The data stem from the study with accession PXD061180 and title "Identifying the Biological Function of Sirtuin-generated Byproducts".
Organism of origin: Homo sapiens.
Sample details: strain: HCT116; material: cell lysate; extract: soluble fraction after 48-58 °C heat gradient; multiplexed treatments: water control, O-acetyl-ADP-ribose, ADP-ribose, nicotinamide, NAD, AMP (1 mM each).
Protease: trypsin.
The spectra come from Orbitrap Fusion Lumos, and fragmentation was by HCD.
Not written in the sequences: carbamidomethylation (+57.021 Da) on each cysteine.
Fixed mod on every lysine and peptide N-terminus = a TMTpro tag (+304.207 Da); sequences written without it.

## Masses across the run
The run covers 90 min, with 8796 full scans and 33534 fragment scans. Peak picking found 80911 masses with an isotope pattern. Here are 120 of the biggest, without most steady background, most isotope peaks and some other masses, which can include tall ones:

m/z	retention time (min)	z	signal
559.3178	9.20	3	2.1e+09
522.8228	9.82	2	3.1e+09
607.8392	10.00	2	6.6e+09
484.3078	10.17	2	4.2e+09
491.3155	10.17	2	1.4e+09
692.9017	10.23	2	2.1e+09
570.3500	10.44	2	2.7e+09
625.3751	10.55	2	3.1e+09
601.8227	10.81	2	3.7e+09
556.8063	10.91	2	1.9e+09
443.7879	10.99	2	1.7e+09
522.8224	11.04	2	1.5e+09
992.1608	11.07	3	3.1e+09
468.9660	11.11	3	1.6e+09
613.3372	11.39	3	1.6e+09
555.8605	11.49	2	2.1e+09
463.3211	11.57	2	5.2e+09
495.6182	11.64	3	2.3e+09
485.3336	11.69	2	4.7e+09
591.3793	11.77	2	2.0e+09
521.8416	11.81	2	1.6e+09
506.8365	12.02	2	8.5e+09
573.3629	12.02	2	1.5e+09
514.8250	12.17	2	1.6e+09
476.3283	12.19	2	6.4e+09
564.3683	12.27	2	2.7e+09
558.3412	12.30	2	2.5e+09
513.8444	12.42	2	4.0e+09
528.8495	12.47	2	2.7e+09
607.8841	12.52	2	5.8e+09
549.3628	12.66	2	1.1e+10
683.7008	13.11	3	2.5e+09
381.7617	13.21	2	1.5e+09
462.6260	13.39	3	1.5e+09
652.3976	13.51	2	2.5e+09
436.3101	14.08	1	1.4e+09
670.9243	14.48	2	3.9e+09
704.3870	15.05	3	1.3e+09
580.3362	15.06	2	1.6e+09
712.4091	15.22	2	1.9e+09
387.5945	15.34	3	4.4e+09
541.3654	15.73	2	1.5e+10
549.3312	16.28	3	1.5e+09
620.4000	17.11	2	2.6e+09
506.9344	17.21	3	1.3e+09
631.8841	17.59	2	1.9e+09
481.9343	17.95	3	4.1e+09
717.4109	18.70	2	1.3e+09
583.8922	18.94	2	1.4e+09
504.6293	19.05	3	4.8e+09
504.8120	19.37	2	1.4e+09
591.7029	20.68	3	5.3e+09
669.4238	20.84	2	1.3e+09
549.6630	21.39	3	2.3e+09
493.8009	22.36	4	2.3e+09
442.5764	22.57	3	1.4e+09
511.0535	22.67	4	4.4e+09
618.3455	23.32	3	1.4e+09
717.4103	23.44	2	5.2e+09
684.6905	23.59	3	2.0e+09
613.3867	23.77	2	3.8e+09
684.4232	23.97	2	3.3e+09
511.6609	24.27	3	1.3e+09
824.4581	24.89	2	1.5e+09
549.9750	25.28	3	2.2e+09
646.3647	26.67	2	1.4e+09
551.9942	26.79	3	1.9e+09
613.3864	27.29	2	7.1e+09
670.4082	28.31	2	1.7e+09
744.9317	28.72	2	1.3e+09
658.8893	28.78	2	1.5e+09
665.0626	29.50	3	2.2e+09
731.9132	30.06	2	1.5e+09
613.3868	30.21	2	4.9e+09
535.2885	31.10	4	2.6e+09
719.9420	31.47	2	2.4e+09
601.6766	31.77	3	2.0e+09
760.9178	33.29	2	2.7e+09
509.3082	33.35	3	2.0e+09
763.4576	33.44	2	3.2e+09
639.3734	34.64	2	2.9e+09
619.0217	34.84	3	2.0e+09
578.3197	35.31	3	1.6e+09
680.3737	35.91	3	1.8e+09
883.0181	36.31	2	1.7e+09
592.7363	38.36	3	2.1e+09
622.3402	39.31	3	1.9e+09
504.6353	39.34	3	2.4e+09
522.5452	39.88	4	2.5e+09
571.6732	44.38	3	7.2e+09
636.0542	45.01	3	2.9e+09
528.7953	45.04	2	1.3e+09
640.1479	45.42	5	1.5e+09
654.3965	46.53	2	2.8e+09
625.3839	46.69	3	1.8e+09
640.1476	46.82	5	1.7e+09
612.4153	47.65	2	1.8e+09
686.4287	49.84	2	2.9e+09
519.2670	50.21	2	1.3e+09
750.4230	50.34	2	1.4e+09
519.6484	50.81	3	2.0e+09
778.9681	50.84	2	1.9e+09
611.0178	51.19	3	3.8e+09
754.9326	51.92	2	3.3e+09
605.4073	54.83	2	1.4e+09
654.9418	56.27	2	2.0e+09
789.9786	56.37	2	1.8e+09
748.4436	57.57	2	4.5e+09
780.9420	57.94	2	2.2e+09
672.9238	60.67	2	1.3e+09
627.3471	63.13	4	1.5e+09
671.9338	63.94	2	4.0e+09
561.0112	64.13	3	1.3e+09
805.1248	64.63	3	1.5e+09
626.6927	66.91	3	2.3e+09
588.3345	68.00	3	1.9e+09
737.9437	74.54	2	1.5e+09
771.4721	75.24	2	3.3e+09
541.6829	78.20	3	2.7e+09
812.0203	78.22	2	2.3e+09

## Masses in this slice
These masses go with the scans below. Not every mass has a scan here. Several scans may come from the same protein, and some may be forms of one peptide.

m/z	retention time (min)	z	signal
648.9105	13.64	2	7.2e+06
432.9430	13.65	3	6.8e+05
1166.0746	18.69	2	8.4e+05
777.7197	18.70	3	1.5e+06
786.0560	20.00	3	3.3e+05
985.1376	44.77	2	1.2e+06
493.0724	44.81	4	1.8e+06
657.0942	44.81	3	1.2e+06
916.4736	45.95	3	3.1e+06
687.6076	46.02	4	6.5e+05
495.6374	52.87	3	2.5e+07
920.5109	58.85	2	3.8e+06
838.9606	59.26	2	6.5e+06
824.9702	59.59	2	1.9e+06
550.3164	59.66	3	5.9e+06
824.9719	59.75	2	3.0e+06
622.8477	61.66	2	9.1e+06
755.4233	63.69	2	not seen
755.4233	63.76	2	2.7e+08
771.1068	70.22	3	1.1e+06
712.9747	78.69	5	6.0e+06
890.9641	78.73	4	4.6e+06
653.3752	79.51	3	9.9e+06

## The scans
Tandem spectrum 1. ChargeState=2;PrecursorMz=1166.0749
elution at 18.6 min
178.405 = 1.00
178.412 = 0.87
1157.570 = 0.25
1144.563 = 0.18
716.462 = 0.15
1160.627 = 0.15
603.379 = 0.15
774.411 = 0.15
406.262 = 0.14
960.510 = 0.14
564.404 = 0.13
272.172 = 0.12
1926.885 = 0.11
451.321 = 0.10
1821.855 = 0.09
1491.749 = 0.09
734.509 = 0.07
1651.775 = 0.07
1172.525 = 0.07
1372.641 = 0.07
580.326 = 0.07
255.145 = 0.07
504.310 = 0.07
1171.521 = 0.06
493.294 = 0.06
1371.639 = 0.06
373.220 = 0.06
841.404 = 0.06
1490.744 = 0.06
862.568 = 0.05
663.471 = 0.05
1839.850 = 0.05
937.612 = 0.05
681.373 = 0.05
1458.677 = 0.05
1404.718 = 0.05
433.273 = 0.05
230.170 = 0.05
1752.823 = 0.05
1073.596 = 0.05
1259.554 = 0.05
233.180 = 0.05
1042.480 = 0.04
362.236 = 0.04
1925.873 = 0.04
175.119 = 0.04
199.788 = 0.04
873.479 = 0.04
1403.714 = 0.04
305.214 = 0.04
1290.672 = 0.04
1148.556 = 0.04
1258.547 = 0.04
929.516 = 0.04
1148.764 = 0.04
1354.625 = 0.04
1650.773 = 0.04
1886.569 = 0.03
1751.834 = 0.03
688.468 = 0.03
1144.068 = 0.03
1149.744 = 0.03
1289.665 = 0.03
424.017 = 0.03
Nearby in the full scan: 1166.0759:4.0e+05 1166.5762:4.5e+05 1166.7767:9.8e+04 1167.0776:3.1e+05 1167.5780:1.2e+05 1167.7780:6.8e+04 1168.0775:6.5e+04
Proposed sequence: TSSTCSNESLSVGGTSVTPR (near certain)
Protein: TBC1 domain family member 4 (TBC1D4, O60343)
Assigned peaks: 175.12: y1, 255.15: y2-17, 272.17: y2, 305.21: intact tag, 373.22: y3, 406.26: b1, 493.29: b2, 580.33: b3, 681.37: b4, 774.41: y8, 841.40: b5, 873.48: y9, 960.51: y10, 1042.48: b7, 1073.60: y11, 1157.57: prec-17^2, 1160.63: y12, 1171.52: b8, 1172.53: b8 isotope, 1258.55: b9, 1259.55: b9 isotope, 1289.67: y13, 1290.67: y13 isotope, 1371.64: b10, 1372.64: b10 isotope, 1403.71: y14, 1404.72: y14 isotope, 1458.68: b11, 1490.74: y15, 1491.75: y15 isotope, 1650.77: y16, 1751.83: y17, 1752.82: y17 isotope, 1925.87: y19

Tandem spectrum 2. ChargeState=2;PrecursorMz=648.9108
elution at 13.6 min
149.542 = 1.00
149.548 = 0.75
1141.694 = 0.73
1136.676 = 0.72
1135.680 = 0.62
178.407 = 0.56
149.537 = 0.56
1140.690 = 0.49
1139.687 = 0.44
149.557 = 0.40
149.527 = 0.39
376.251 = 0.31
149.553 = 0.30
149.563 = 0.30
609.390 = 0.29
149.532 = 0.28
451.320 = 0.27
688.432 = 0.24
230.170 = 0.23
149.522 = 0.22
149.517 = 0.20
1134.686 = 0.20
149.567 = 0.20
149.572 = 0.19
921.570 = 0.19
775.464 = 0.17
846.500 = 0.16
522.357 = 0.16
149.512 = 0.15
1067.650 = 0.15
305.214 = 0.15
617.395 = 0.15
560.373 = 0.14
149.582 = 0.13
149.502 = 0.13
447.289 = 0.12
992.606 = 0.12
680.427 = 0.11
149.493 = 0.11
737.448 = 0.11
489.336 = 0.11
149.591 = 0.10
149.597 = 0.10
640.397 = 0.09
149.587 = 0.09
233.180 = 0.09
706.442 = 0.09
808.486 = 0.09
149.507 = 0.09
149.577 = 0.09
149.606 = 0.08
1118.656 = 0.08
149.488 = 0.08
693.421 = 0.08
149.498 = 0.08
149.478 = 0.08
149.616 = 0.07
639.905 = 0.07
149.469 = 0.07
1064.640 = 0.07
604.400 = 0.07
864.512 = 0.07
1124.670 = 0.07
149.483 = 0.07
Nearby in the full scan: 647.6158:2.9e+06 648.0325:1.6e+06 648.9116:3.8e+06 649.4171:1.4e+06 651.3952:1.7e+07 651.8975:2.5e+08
Proposed sequence: AALQSAK (near certain)
Protein: TBC1 domain family member 4 (TBC1D4, O60343)
Assigned peaks: 305.21: intact tag, 376.25: b1, 447.29: b2, 451.32: y1, 522.36: y2, 560.37: b3, 609.39: y3, 639.91: prec-18^2, 640.40: prec-17^2, 688.43: b4, 737.45: y4, 775.46: b5, 846.50: b6, 921.57: y6

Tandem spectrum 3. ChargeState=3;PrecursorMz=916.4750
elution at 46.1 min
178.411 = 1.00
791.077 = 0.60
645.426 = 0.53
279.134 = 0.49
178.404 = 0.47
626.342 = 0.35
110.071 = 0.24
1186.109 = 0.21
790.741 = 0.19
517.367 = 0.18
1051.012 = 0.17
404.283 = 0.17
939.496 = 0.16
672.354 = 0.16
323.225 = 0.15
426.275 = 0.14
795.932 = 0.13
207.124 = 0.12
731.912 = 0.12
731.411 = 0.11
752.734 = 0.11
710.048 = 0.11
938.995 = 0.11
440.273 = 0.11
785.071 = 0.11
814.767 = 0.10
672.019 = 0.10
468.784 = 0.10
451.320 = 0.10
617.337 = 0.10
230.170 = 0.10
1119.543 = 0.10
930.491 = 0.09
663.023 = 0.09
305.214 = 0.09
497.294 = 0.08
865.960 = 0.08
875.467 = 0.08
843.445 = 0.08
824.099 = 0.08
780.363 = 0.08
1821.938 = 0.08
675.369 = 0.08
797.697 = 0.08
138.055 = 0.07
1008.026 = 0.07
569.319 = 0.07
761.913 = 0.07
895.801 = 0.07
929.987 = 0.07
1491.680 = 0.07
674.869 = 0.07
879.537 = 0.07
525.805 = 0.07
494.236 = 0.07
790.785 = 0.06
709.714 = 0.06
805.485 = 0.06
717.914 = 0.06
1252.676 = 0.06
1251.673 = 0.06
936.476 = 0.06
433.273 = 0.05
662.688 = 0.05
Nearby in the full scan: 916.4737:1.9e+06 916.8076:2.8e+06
Proposed sequence: VIQPHGGGSNPLEGTQHLQDVPY (near certain)
Protein: Desmoglein-2 (DSG2, Q14126)
Assigned peaks: 110.07: Imm-H, 279.13: y2, 305.21: intact tag, 404.28: b1, 440.27: b5^2, 468.78: b6^2, 494.24: internal HLQD, 497.29: b7^2, 517.37: b2, 525.81: b8^2, 569.32: b9^2, 617.34: b10-18^2, 626.34: b10^2, 645.43: b3, 674.87: b11^2, 675.37: b11^2 isotope, 731.41: b12^2, 731.91: b12^2 isotope, 795.93: b13^2, 865.96: b15-18^2, 879.54: b5, 929.99: b16-18^2, 930.49: b16-17^2, 939.00: b16^2, 939.50: b16^2 isotope, 1251.67: b10, 1252.68: b10 isotope

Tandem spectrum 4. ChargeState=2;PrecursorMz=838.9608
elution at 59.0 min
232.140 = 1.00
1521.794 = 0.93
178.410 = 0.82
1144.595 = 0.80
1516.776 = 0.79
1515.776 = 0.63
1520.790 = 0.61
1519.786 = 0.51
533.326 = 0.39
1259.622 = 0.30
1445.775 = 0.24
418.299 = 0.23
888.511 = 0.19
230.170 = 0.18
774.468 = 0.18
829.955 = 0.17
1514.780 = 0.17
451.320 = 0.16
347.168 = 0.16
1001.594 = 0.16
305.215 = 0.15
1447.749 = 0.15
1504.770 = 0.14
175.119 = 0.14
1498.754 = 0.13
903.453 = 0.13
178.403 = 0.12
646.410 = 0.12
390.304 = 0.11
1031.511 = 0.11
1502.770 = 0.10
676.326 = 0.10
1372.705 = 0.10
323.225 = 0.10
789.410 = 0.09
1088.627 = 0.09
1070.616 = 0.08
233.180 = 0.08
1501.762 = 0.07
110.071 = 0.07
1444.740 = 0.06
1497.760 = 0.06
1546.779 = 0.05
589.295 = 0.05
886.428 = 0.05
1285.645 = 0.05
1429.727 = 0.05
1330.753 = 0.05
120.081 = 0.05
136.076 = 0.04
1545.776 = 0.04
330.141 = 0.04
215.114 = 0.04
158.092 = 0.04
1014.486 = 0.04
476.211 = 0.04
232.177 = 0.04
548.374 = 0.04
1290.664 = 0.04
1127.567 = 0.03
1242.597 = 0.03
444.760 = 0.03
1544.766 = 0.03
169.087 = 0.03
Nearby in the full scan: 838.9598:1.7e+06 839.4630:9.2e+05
Proposed sequence: LDLQNLSLEDGR (near certain)
Protein: Pseudouridylate synthase PUS7L (PUS7L, Q9H0K6)
Assigned peaks: 158.09: y1-17, 175.12: y1, 215.11: y2-17, 232.14: y2, 305.22: intact tag, 330.14: y3-17, 347.17: y3, 390.30: a1, 418.30: b1, 476.21: y4, 533.33: b2, 589.30: y5, 646.41: b3, 676.33: y6, 774.47: b4, 789.41: y7, 829.96: prec-18^2, 886.43: y8-17, 888.51: b5, 903.45: y8, 1001.59: b6, 1014.49: y9-17, 1031.51: y9, 1070.62: b7-18, 1088.63: b7, 1127.57: y10-17, 1144.60: y10, 1242.60: y11-17, 1259.62: y11, 1330.75: b9, 1445.78: b10

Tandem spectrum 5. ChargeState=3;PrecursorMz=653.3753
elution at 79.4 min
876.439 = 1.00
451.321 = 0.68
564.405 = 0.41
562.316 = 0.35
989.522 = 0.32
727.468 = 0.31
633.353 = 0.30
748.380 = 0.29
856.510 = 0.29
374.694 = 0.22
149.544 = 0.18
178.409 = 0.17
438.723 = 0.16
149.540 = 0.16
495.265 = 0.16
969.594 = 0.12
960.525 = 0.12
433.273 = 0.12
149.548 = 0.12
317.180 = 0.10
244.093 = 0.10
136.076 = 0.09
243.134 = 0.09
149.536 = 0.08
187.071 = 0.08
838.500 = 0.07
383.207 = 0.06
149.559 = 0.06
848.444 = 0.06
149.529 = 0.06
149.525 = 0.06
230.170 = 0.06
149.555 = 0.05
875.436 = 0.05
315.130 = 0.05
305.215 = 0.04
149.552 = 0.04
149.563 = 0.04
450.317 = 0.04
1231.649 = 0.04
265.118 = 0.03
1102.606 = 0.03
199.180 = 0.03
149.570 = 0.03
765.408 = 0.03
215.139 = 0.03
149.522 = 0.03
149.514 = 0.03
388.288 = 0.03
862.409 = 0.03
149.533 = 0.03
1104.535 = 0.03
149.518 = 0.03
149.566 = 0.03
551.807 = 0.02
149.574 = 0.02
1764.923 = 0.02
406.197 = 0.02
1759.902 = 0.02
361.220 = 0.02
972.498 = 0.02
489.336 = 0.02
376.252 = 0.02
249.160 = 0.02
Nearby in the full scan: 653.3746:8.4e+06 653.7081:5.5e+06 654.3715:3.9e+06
Proposed sequence: GAEADQIIEYLK (near certain)
Protein: Aminoacyl tRNA synthase complex-interacting multifunctional protein 1 (AIMP1, Q12904)
Assigned peaks: 136.08: Imm-Y, 187.07: internal AD, 215.14: internal IE-28, 243.13: internal IE, 244.09: internal DQ, 305.22: intact tag, 315.13: internal ADQ, 406.20: internal IEY, 433.27: b2, 451.32: y1, 562.32: b3, 564.41: y2, 633.35: b4, 727.47: y3, 748.38: b5, 838.50: y4-18, 848.44: a6, 856.51: y4, 876.44: b6, 969.59: y5, 972.50: b7-17, 989.52: b7, 1102.61: b8, 1231.65: b9

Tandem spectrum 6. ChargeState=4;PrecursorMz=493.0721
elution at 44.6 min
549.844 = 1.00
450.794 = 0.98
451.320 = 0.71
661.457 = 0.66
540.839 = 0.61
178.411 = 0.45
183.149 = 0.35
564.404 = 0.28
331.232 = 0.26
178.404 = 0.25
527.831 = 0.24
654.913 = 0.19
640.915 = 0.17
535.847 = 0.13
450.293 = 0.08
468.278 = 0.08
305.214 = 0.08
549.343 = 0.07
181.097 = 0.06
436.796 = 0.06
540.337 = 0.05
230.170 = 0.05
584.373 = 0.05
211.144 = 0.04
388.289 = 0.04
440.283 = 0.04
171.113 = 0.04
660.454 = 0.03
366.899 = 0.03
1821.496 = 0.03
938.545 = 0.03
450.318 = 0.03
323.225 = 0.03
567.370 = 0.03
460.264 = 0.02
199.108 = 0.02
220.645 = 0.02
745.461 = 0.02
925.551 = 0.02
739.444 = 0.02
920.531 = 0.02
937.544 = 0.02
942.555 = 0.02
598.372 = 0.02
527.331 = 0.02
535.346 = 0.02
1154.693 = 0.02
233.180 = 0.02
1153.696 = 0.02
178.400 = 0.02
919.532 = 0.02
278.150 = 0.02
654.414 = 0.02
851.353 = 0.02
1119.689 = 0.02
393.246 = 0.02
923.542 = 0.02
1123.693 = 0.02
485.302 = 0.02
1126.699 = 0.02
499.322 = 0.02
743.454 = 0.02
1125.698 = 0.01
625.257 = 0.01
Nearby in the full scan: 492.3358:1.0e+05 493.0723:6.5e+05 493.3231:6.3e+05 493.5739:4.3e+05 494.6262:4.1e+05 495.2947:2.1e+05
Proposed sequence: YKPTPIPIK (near certain)
Protein: Desmoglein-2 (DSG2, Q14126)
Assigned peaks: 171.11: internal PT-28, 181.10: internal PT-18, 183.15: internal PI-28, 199.11: internal PT, 211.14: internal PI, 305.21: intact tag, 331.23: y3^2, 440.28: a1, 450.79: b2^2, 451.32: y1, 468.28: b1, 499.32: b3^2, 535.35: y7^2, 540.84: b4-18^2, 549.84: b4^2, 564.40: y2, 598.37: b5^2, 654.91: b6^2, 661.46: y3

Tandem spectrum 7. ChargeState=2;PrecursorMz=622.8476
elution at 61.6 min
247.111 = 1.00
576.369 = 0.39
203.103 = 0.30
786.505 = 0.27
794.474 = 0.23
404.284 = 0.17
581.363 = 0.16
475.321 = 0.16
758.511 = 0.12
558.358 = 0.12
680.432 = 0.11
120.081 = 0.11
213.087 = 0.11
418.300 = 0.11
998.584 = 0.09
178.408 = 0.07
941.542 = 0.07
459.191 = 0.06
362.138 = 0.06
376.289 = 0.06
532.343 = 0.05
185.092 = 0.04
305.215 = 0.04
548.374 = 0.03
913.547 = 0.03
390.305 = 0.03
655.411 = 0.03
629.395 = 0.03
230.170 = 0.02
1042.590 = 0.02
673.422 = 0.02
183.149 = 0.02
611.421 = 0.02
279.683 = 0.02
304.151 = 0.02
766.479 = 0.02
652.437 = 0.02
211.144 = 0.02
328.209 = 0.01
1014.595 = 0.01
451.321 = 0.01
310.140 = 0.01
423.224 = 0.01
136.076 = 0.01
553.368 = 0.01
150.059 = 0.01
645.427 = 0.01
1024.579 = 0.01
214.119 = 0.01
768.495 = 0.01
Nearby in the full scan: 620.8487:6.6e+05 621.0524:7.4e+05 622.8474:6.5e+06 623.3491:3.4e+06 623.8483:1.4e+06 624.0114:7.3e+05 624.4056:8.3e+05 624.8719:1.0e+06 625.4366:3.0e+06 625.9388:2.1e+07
Proposed sequence: VATPLPDPM (near certain)
Protein: Desmoglein-2 (DSG2, Q14126)
Assigned peaks: 150.06: y1, 183.15: internal PL-28, 185.09: internal PD-28, 211.14: internal PL, 213.09: internal PD, 247.11: y2, 305.22: intact tag, 310.14: internal PDP, 362.14: y3, 376.29: a1, 404.28: b1, 423.22: internal PLPD, 459.19: y4, 475.32: b2, 548.37: a3, 558.36: b3-18, 576.37: b3, 645.43: a4, 655.41: b4-18, 673.42: b4, 758.51: a5, 768.50: b5-18, 786.51: b5, 998.58: b7

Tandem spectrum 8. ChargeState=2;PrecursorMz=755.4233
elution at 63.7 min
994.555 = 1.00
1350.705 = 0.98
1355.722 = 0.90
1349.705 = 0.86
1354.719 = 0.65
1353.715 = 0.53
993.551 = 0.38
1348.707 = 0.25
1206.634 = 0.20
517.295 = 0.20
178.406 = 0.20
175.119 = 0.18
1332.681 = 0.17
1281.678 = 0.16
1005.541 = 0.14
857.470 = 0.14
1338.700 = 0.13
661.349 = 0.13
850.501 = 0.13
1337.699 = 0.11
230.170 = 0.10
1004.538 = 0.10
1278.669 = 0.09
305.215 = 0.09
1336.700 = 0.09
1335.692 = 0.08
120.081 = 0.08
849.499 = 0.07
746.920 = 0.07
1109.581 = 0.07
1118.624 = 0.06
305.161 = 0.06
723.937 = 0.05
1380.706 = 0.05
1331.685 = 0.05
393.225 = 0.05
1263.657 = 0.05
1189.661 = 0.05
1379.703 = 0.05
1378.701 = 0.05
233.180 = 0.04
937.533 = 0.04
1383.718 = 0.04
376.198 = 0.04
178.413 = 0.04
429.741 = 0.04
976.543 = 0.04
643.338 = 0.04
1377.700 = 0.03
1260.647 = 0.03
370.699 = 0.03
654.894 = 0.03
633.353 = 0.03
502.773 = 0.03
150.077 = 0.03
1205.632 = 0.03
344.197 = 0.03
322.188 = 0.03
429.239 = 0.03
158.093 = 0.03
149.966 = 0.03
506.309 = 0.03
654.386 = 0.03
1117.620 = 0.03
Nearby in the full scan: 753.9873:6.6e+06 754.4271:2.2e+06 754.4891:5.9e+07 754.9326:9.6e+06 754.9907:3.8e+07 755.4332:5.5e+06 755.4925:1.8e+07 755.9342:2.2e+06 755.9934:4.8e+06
Proposed sequence: PDGSPVFIAFR (near certain)
Protein: CD166 antigen (ALCAM, Q13740)
Assigned peaks: 120.08: Imm-F, 158.09: y1-17, 175.12: y1, 305.16: y2-17, 305.22: intact tag, 322.19: y2, 376.20: y3-17, 393.23: y3, 506.31: y4, 517.30: b2, 633.35: a4, 643.34: b4-18, 661.35: b4, 849.50: y7, 857.47: b6, 976.54: a7, 993.55: y9, 1004.54: b7, 1117.62: b8

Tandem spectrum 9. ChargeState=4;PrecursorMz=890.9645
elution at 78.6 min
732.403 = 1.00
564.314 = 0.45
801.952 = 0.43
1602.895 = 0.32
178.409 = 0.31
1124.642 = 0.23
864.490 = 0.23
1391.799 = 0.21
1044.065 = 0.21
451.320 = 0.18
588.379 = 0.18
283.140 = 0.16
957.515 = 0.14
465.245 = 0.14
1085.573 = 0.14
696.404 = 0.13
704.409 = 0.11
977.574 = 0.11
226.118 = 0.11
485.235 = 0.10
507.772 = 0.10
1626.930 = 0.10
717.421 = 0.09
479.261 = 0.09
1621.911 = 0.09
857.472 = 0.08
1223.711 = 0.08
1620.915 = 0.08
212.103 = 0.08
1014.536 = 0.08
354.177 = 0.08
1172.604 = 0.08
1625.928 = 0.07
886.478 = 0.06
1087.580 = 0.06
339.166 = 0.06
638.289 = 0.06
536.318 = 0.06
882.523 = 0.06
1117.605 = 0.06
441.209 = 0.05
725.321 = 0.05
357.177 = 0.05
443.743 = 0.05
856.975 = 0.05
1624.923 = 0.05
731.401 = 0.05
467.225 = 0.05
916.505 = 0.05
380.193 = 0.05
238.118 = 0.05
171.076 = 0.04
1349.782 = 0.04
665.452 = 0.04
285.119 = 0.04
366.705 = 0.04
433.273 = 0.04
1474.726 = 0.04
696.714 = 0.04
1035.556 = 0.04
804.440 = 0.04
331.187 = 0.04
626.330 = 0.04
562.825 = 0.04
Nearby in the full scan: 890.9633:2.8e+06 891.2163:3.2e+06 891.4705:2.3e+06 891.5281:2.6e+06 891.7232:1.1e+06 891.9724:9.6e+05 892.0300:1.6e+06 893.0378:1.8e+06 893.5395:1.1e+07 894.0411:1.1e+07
Proposed sequence: CVPAPGAGASGGTSPSATQPNPAVFIFEHK (near certain)
Protein: TBC1 domain family member 4 (TBC1D4, O60343)
Assigned peaks: 212.10: internal PN, 226.12: internal QP, 283.14: internal NPA, 354.18: internal PGAGA, 357.18: internal PSAT, 380.19: internal PNPA, 441.21: internal TQPN, 451.32: y1, 465.25: b1, 479.26: internal PNPAV, 485.24: internal PSATQ, 536.32: a2, 562.83: y6^2, 564.31: b2, 588.38: y2, 626.33: internal PNPAVF, 696.40: y9^2, 704.41: a4, 717.42: y3, 732.40: b4, 801.95: y11^2, 856.98: y12-18^2, 857.47: y12-17^2, 864.49: y4, 886.48: b6, 916.51: y13^2, 957.52: b7, 977.57: y5, 1014.54: b8, 1035.56: y16-17^2, 1044.07: y16^2, 1085.57: b9, 1087.58: y17^2, 1124.64: y6, 1172.60: b10, 1223.71: y7, 1391.80: y9, 1474.73: b14, 1602.90: y11
Likely interfering peptide: QLEEALETLK, 2+, precursor 891.53. Ions: 665.45: y3, 804.44: b4, 1117.61: b7, 1349.78: y9

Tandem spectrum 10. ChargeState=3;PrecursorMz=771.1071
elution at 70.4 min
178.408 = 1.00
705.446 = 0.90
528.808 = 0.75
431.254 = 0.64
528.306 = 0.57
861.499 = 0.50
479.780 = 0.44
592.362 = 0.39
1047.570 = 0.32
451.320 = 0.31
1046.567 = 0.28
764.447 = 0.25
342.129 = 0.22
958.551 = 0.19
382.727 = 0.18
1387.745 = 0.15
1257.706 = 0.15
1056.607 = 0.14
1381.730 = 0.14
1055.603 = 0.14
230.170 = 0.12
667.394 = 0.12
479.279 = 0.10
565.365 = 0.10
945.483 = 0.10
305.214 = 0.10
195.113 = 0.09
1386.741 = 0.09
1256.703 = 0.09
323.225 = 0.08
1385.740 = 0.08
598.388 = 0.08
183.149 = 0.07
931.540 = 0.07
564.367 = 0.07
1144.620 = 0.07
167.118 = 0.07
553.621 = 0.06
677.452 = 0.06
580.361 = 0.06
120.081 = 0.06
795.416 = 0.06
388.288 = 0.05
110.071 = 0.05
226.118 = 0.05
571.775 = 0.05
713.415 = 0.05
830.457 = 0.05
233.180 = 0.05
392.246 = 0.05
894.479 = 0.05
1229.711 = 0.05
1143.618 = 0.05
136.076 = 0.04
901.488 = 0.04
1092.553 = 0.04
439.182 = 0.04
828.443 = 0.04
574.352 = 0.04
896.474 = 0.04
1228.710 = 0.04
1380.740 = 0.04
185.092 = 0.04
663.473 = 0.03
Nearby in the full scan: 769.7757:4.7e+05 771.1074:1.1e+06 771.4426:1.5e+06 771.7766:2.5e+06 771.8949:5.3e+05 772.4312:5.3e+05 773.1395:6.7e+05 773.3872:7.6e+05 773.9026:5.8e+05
Proposed sequence: SSLLPEDPLPPPPSEK (near certain)
Protein: Zinc finger protein 827 (ZNF827, Q17R98)
Assigned peaks: 167.12: internal PP-28, 185.09: internal PS, 195.11: internal PP, 305.21: intact tag, 342.13: internal PED, 382.73: y4^2, 392.25: b1, 431.25: y5^2, 439.18: internal PEDP, 451.32: y1, 479.28: b2, 479.78: y6^2, 528.31: y7^2, 528.81: y7^2 isotope, 564.37: a3, 574.35: b3-18, 580.36: y2, 592.36: b3, 667.39: y3, 677.45: a4, 705.45: b4, 764.45: y4, 795.42: y12-17^2, 861.50: y5, 931.54: b6, 958.55: y6, 1046.57: b7, 1047.57: b7 isotope, 1055.60: y7, 1056.61: y7 isotope, 1143.62: b8, 1228.71: a9, 1229.71: a9 isotope, 1256.70: b9

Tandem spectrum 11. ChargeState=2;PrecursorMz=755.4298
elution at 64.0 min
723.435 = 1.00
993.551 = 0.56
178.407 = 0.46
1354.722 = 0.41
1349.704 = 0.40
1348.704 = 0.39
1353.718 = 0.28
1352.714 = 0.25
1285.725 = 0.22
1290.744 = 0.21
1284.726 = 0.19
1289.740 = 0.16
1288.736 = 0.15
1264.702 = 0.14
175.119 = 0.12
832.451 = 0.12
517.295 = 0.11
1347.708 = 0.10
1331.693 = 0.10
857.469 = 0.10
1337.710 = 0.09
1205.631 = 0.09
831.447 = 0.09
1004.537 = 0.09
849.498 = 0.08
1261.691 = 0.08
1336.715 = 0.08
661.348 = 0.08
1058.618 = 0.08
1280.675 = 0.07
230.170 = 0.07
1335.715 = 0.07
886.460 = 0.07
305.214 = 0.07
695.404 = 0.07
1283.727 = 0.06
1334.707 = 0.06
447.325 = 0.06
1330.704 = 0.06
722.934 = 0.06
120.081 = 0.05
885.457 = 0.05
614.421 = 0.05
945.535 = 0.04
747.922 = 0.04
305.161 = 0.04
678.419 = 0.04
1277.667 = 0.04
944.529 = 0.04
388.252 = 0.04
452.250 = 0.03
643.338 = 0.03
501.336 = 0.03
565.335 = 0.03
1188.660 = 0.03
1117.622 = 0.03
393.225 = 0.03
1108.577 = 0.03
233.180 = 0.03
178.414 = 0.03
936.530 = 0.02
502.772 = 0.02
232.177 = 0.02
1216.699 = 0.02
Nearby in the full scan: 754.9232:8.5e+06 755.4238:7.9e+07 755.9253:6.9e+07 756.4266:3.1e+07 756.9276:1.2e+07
The same precursor as scan 8 and at about the same time. Recurring here: scan 8's b4, b6, b7, b8, y1, y3, y7 and y9.
Proposed sequence: PDGSPVFIAFR (very likely)
Protein: CD166 antigen (ALCAM, Q13740)
Assigned peaks: 120.08: Imm-F, 175.12: y1, 305.16: y2-17, 305.21: intact tag, 393.23: y3, 517.30: b2, 643.34: b4-18, 661.35: b4, 849.50: y7, 857.47: b6, 936.53: y8, 993.55: y9, 1004.54: b7, 1108.58: y10, 1117.62: b8, 1188.66: b9, 1335.72: b10, 1336.72: b10 isotope, 1337.71: b10 2nd isotope

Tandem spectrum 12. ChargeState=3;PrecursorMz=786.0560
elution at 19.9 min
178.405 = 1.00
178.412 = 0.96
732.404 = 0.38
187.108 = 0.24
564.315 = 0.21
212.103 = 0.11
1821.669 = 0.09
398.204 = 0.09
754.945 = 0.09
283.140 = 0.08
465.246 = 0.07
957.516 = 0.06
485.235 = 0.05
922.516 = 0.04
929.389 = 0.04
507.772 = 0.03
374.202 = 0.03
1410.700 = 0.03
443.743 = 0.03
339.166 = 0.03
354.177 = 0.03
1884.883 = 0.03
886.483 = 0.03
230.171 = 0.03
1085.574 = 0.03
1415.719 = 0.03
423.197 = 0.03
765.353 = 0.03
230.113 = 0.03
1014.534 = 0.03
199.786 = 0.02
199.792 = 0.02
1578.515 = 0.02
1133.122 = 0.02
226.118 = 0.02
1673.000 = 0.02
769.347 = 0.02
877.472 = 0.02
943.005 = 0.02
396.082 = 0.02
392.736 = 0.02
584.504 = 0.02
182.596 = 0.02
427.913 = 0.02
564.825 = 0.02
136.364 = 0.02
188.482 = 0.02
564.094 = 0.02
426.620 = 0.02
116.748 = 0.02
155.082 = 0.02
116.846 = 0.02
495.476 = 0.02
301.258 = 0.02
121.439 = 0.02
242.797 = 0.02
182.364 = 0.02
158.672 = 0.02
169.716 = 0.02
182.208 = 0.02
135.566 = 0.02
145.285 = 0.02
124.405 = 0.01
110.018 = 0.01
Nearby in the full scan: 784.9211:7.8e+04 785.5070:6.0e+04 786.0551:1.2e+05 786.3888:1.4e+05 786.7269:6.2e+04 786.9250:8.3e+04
Against scan 9, this peptide measures about 1204.68 Da lighter. Recurring here: scan 9's b1, b2, b4, b6, b7, b8 and b9. Shifted by that mass: scan 9's y11 to 398.20 (y4 here).
Proposed sequence: CVPAPGAGASGGTSPSATQPNPA (very likely)
Protein: TBC1 domain family member 4 (TBC1D4, O60343)
Assigned peaks: 187.11: y2, 226.12: internal APG, 283.14: y3-18, 354.18: internal PGAGA, 398.20: y4, 465.25: b1, 485.24: internal PSATQ, 564.32: b2, 732.40: b4, 886.48: b6, 957.52: b7, 1014.53: b8, 1085.57: b9

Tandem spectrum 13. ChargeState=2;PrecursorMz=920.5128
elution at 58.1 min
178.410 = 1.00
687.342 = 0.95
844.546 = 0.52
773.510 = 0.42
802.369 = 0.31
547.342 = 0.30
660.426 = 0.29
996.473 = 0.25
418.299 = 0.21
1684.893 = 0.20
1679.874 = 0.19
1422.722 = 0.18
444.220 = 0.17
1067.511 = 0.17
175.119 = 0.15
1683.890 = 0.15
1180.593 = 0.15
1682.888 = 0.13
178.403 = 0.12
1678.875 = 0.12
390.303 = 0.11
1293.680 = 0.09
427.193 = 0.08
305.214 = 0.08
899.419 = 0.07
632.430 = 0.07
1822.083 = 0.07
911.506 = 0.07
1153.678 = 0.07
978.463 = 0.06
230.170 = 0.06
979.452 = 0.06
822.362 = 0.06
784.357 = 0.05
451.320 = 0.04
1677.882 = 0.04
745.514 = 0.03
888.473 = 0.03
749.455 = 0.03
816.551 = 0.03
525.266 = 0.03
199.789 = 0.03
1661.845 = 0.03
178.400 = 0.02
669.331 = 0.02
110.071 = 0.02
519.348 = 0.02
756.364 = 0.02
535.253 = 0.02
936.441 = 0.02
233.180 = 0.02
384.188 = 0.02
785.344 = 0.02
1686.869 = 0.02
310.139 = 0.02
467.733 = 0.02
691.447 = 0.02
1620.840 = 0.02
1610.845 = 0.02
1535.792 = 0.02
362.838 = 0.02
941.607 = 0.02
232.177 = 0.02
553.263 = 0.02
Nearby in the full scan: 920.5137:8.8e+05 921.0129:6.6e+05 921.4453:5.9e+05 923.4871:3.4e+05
Proposed sequence: IEILAPPN[Deamidated]GSVPGDR (near certain)
Protein: Aminoacyl tRNA synthase complex-interacting multifunctional protein 1 (AIMP1, Q12904)
Assigned peaks: 175.12: y1, 305.21: intact tag, 310.14: internal PPN[Deamidated], 390.30: a1, 418.30: b1, 427.19: y4-17, 444.22: y4, 519.35: a2, 547.34: b2, 553.26: internal PPN[Deamidated]GSV, 632.43: a3, 660.43: b3, 669.33: y7-18, 687.34: y7, 745.51: a4, 773.51: b4, 784.36: y8-18, 785.34: y8-17, 802.37: y8, 816.55: a5, 844.55: b5, 899.42: y9, 911.51: prec-18^2, 941.61: b6, 978.46: y10-18, 979.45: y10-17, 996.47: y10, 1067.51: y11, 1153.68: b8, 1180.59: y12, 1293.68: y13, 1422.72: y14

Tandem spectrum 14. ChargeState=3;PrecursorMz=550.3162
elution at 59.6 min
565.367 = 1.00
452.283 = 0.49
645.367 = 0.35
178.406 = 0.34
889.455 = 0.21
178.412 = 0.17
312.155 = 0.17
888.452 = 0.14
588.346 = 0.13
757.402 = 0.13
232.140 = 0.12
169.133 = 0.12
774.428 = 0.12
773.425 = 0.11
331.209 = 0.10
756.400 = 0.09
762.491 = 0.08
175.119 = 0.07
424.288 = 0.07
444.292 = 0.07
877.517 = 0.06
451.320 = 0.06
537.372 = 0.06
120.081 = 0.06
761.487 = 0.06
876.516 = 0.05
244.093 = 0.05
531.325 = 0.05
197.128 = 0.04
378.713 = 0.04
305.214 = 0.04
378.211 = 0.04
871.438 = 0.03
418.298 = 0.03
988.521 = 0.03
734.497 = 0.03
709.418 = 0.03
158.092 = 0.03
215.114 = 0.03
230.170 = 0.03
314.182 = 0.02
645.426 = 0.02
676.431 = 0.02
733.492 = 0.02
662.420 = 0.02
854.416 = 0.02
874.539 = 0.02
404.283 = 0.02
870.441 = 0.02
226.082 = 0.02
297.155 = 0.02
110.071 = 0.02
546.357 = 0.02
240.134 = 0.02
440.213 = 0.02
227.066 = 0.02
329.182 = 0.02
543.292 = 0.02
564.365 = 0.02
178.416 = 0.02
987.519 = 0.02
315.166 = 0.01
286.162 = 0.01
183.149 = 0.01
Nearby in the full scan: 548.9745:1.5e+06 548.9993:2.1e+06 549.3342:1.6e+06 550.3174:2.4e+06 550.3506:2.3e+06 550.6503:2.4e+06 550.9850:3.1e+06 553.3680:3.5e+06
Proposed sequence: FLPVDQGGSLVGR (near certain)
Protein: Desmoglein-2 (DSG2, Q14126)
Assigned peaks: 120.08: Imm-F, 158.09: y1-17, 169.13: internal PV-28, 175.12: y1, 197.13: internal PV, 215.11: y2-17, 232.14: y2, 244.09: internal DQ, 286.16: y6-17^2, 305.21: intact tag, 312.16: internal PVD, 314.18: y3-17, 315.17: internal GGSL, 331.21: y3, 378.21: y8-18^2, 424.29: a1, 440.21: internal PVDQ, 444.29: y4, 452.28: b1, 531.33: y5, 537.37: a2, 565.37: b2, 588.35: y6, 645.37: y7, 662.42: b3, 733.49: a4, 756.40: y8-17, 761.49: b4, 773.43: y8, 870.44: y9-18, 876.52: b5, 888.45: y9, 987.52: y10

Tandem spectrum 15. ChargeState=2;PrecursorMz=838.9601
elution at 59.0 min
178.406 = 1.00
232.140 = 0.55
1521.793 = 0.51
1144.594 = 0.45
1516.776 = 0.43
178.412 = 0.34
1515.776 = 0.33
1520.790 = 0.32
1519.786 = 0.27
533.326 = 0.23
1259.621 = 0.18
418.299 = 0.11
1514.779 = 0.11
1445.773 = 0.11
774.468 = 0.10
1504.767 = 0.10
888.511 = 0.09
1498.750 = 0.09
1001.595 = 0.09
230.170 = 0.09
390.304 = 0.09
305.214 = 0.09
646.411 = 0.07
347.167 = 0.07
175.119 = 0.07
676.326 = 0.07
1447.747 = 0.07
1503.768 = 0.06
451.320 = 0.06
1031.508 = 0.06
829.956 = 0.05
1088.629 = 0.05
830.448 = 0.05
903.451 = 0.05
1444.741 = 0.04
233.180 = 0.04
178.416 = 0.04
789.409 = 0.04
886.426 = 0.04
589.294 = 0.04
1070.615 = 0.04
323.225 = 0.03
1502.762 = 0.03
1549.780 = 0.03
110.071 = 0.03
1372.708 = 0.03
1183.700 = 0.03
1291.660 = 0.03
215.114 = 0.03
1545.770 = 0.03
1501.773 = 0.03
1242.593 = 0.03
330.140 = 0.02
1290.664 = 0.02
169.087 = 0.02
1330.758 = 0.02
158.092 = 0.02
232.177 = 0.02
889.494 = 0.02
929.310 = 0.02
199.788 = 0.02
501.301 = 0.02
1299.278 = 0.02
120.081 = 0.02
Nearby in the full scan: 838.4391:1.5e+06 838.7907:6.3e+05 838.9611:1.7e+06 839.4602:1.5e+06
Same precursor as scan 4 and at about the same time. The peaks in common include scan 4's y3, y5, y6, y7, y8, y9, y10 and y11.
Proposed sequence: LDLQNLSLEDGR (near certain)
Protein: Pseudouridylate synthase PUS7L (PUS7L, Q9H0K6)
Assigned peaks: 158.09: y1-17, 175.12: y1, 215.11: y2-17, 232.14: y2, 305.21: intact tag, 330.14: y3-17, 347.17: y3, 390.30: a1, 418.30: b1, 533.33: b2, 589.29: y5, 646.41: b3, 676.33: y6, 774.47: b4, 789.41: y7, 829.96: prec-18^2, 830.45: prec-17^2, 886.43: y8-17, 888.51: b5, 903.45: y8, 1001.60: b6, 1031.51: y9, 1070.62: b7-18, 1088.63: b7, 1144.59: y10, 1183.70: b8-18, 1242.59: y11-17, 1259.62: y11, 1330.76: b9, 1445.77: b10

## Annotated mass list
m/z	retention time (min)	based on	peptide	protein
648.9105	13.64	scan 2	AALQSAK	TBC1D4
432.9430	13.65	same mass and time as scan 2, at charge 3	AALQSAK	TBC1D4
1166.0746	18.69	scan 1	TSSTCSNESLSVGGTSVTPR	TBC1D4
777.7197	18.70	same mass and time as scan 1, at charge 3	TSSTCSNESLSVGGTSVTPR	TBC1D4
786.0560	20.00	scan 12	CVPAPGAGASGGTSPSATQPNPA	TBC1D4
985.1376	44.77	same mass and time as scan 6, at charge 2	YKPTPIPIK	DSG2
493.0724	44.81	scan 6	YKPTPIPIK	DSG2
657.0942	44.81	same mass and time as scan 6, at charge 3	YKPTPIPIK	DSG2
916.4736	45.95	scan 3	VIQPHGGGSNPLEGTQHLQDVPY	DSG2
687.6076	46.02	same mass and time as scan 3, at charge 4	VIQPHGGGSNPLEGTQHLQDVPY	DSG2
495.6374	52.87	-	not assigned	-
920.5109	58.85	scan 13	IEILAPPN[Deamidated]GSVPGDR	AIMP1
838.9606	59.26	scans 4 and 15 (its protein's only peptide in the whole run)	LDLQNLSLEDGR	PUS7L (rests on one peptide)
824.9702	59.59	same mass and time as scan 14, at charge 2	FLPVDQGGSLVGR	DSG2
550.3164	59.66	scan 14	FLPVDQGGSLVGR	DSG2
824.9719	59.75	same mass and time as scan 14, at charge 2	FLPVDQGGSLVGR	DSG2
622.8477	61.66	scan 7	VATPLPDPM	DSG2
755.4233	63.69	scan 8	PDGSPVFIAFR	ALCAM
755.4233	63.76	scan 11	PDGSPVFIAFR	ALCAM
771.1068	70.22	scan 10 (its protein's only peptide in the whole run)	SSLLPEDPLPPPPSEK	ZNF827 (rests on one peptide)
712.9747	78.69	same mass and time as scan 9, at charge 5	CVPAPGAGASGGTSPSATQPNPAVFIFEHK	TBC1D4
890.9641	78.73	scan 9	CVPAPGAGASGGTSPSATQPNPAVFIFEHK	TBC1D4
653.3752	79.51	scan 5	GAEADQIIEYLK	AIMP1

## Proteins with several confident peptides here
- Scans 1, 2, 9 and 12: 4 peptides of TBC1 domain family member 4 (TBC1D4, O60343). These scans cover residues 93-122, 441-447 and 749-768 of its 1298 residues.
- Scans 3, 6, 7 and 14: 4 peptides of Desmoglein-2 (DSG2, Q14126). These scans cover residues 368-376, 672-684, 920-928 and 991-1013 of its 1118 residues.
- Scans 5 and 13: 2 peptides of Aminoacyl tRNA synthase complex-interacting multifunctional protein 1 (AIMP1, Q12904). These scans cover residues 15-26 and 236-250 of its 312 residues.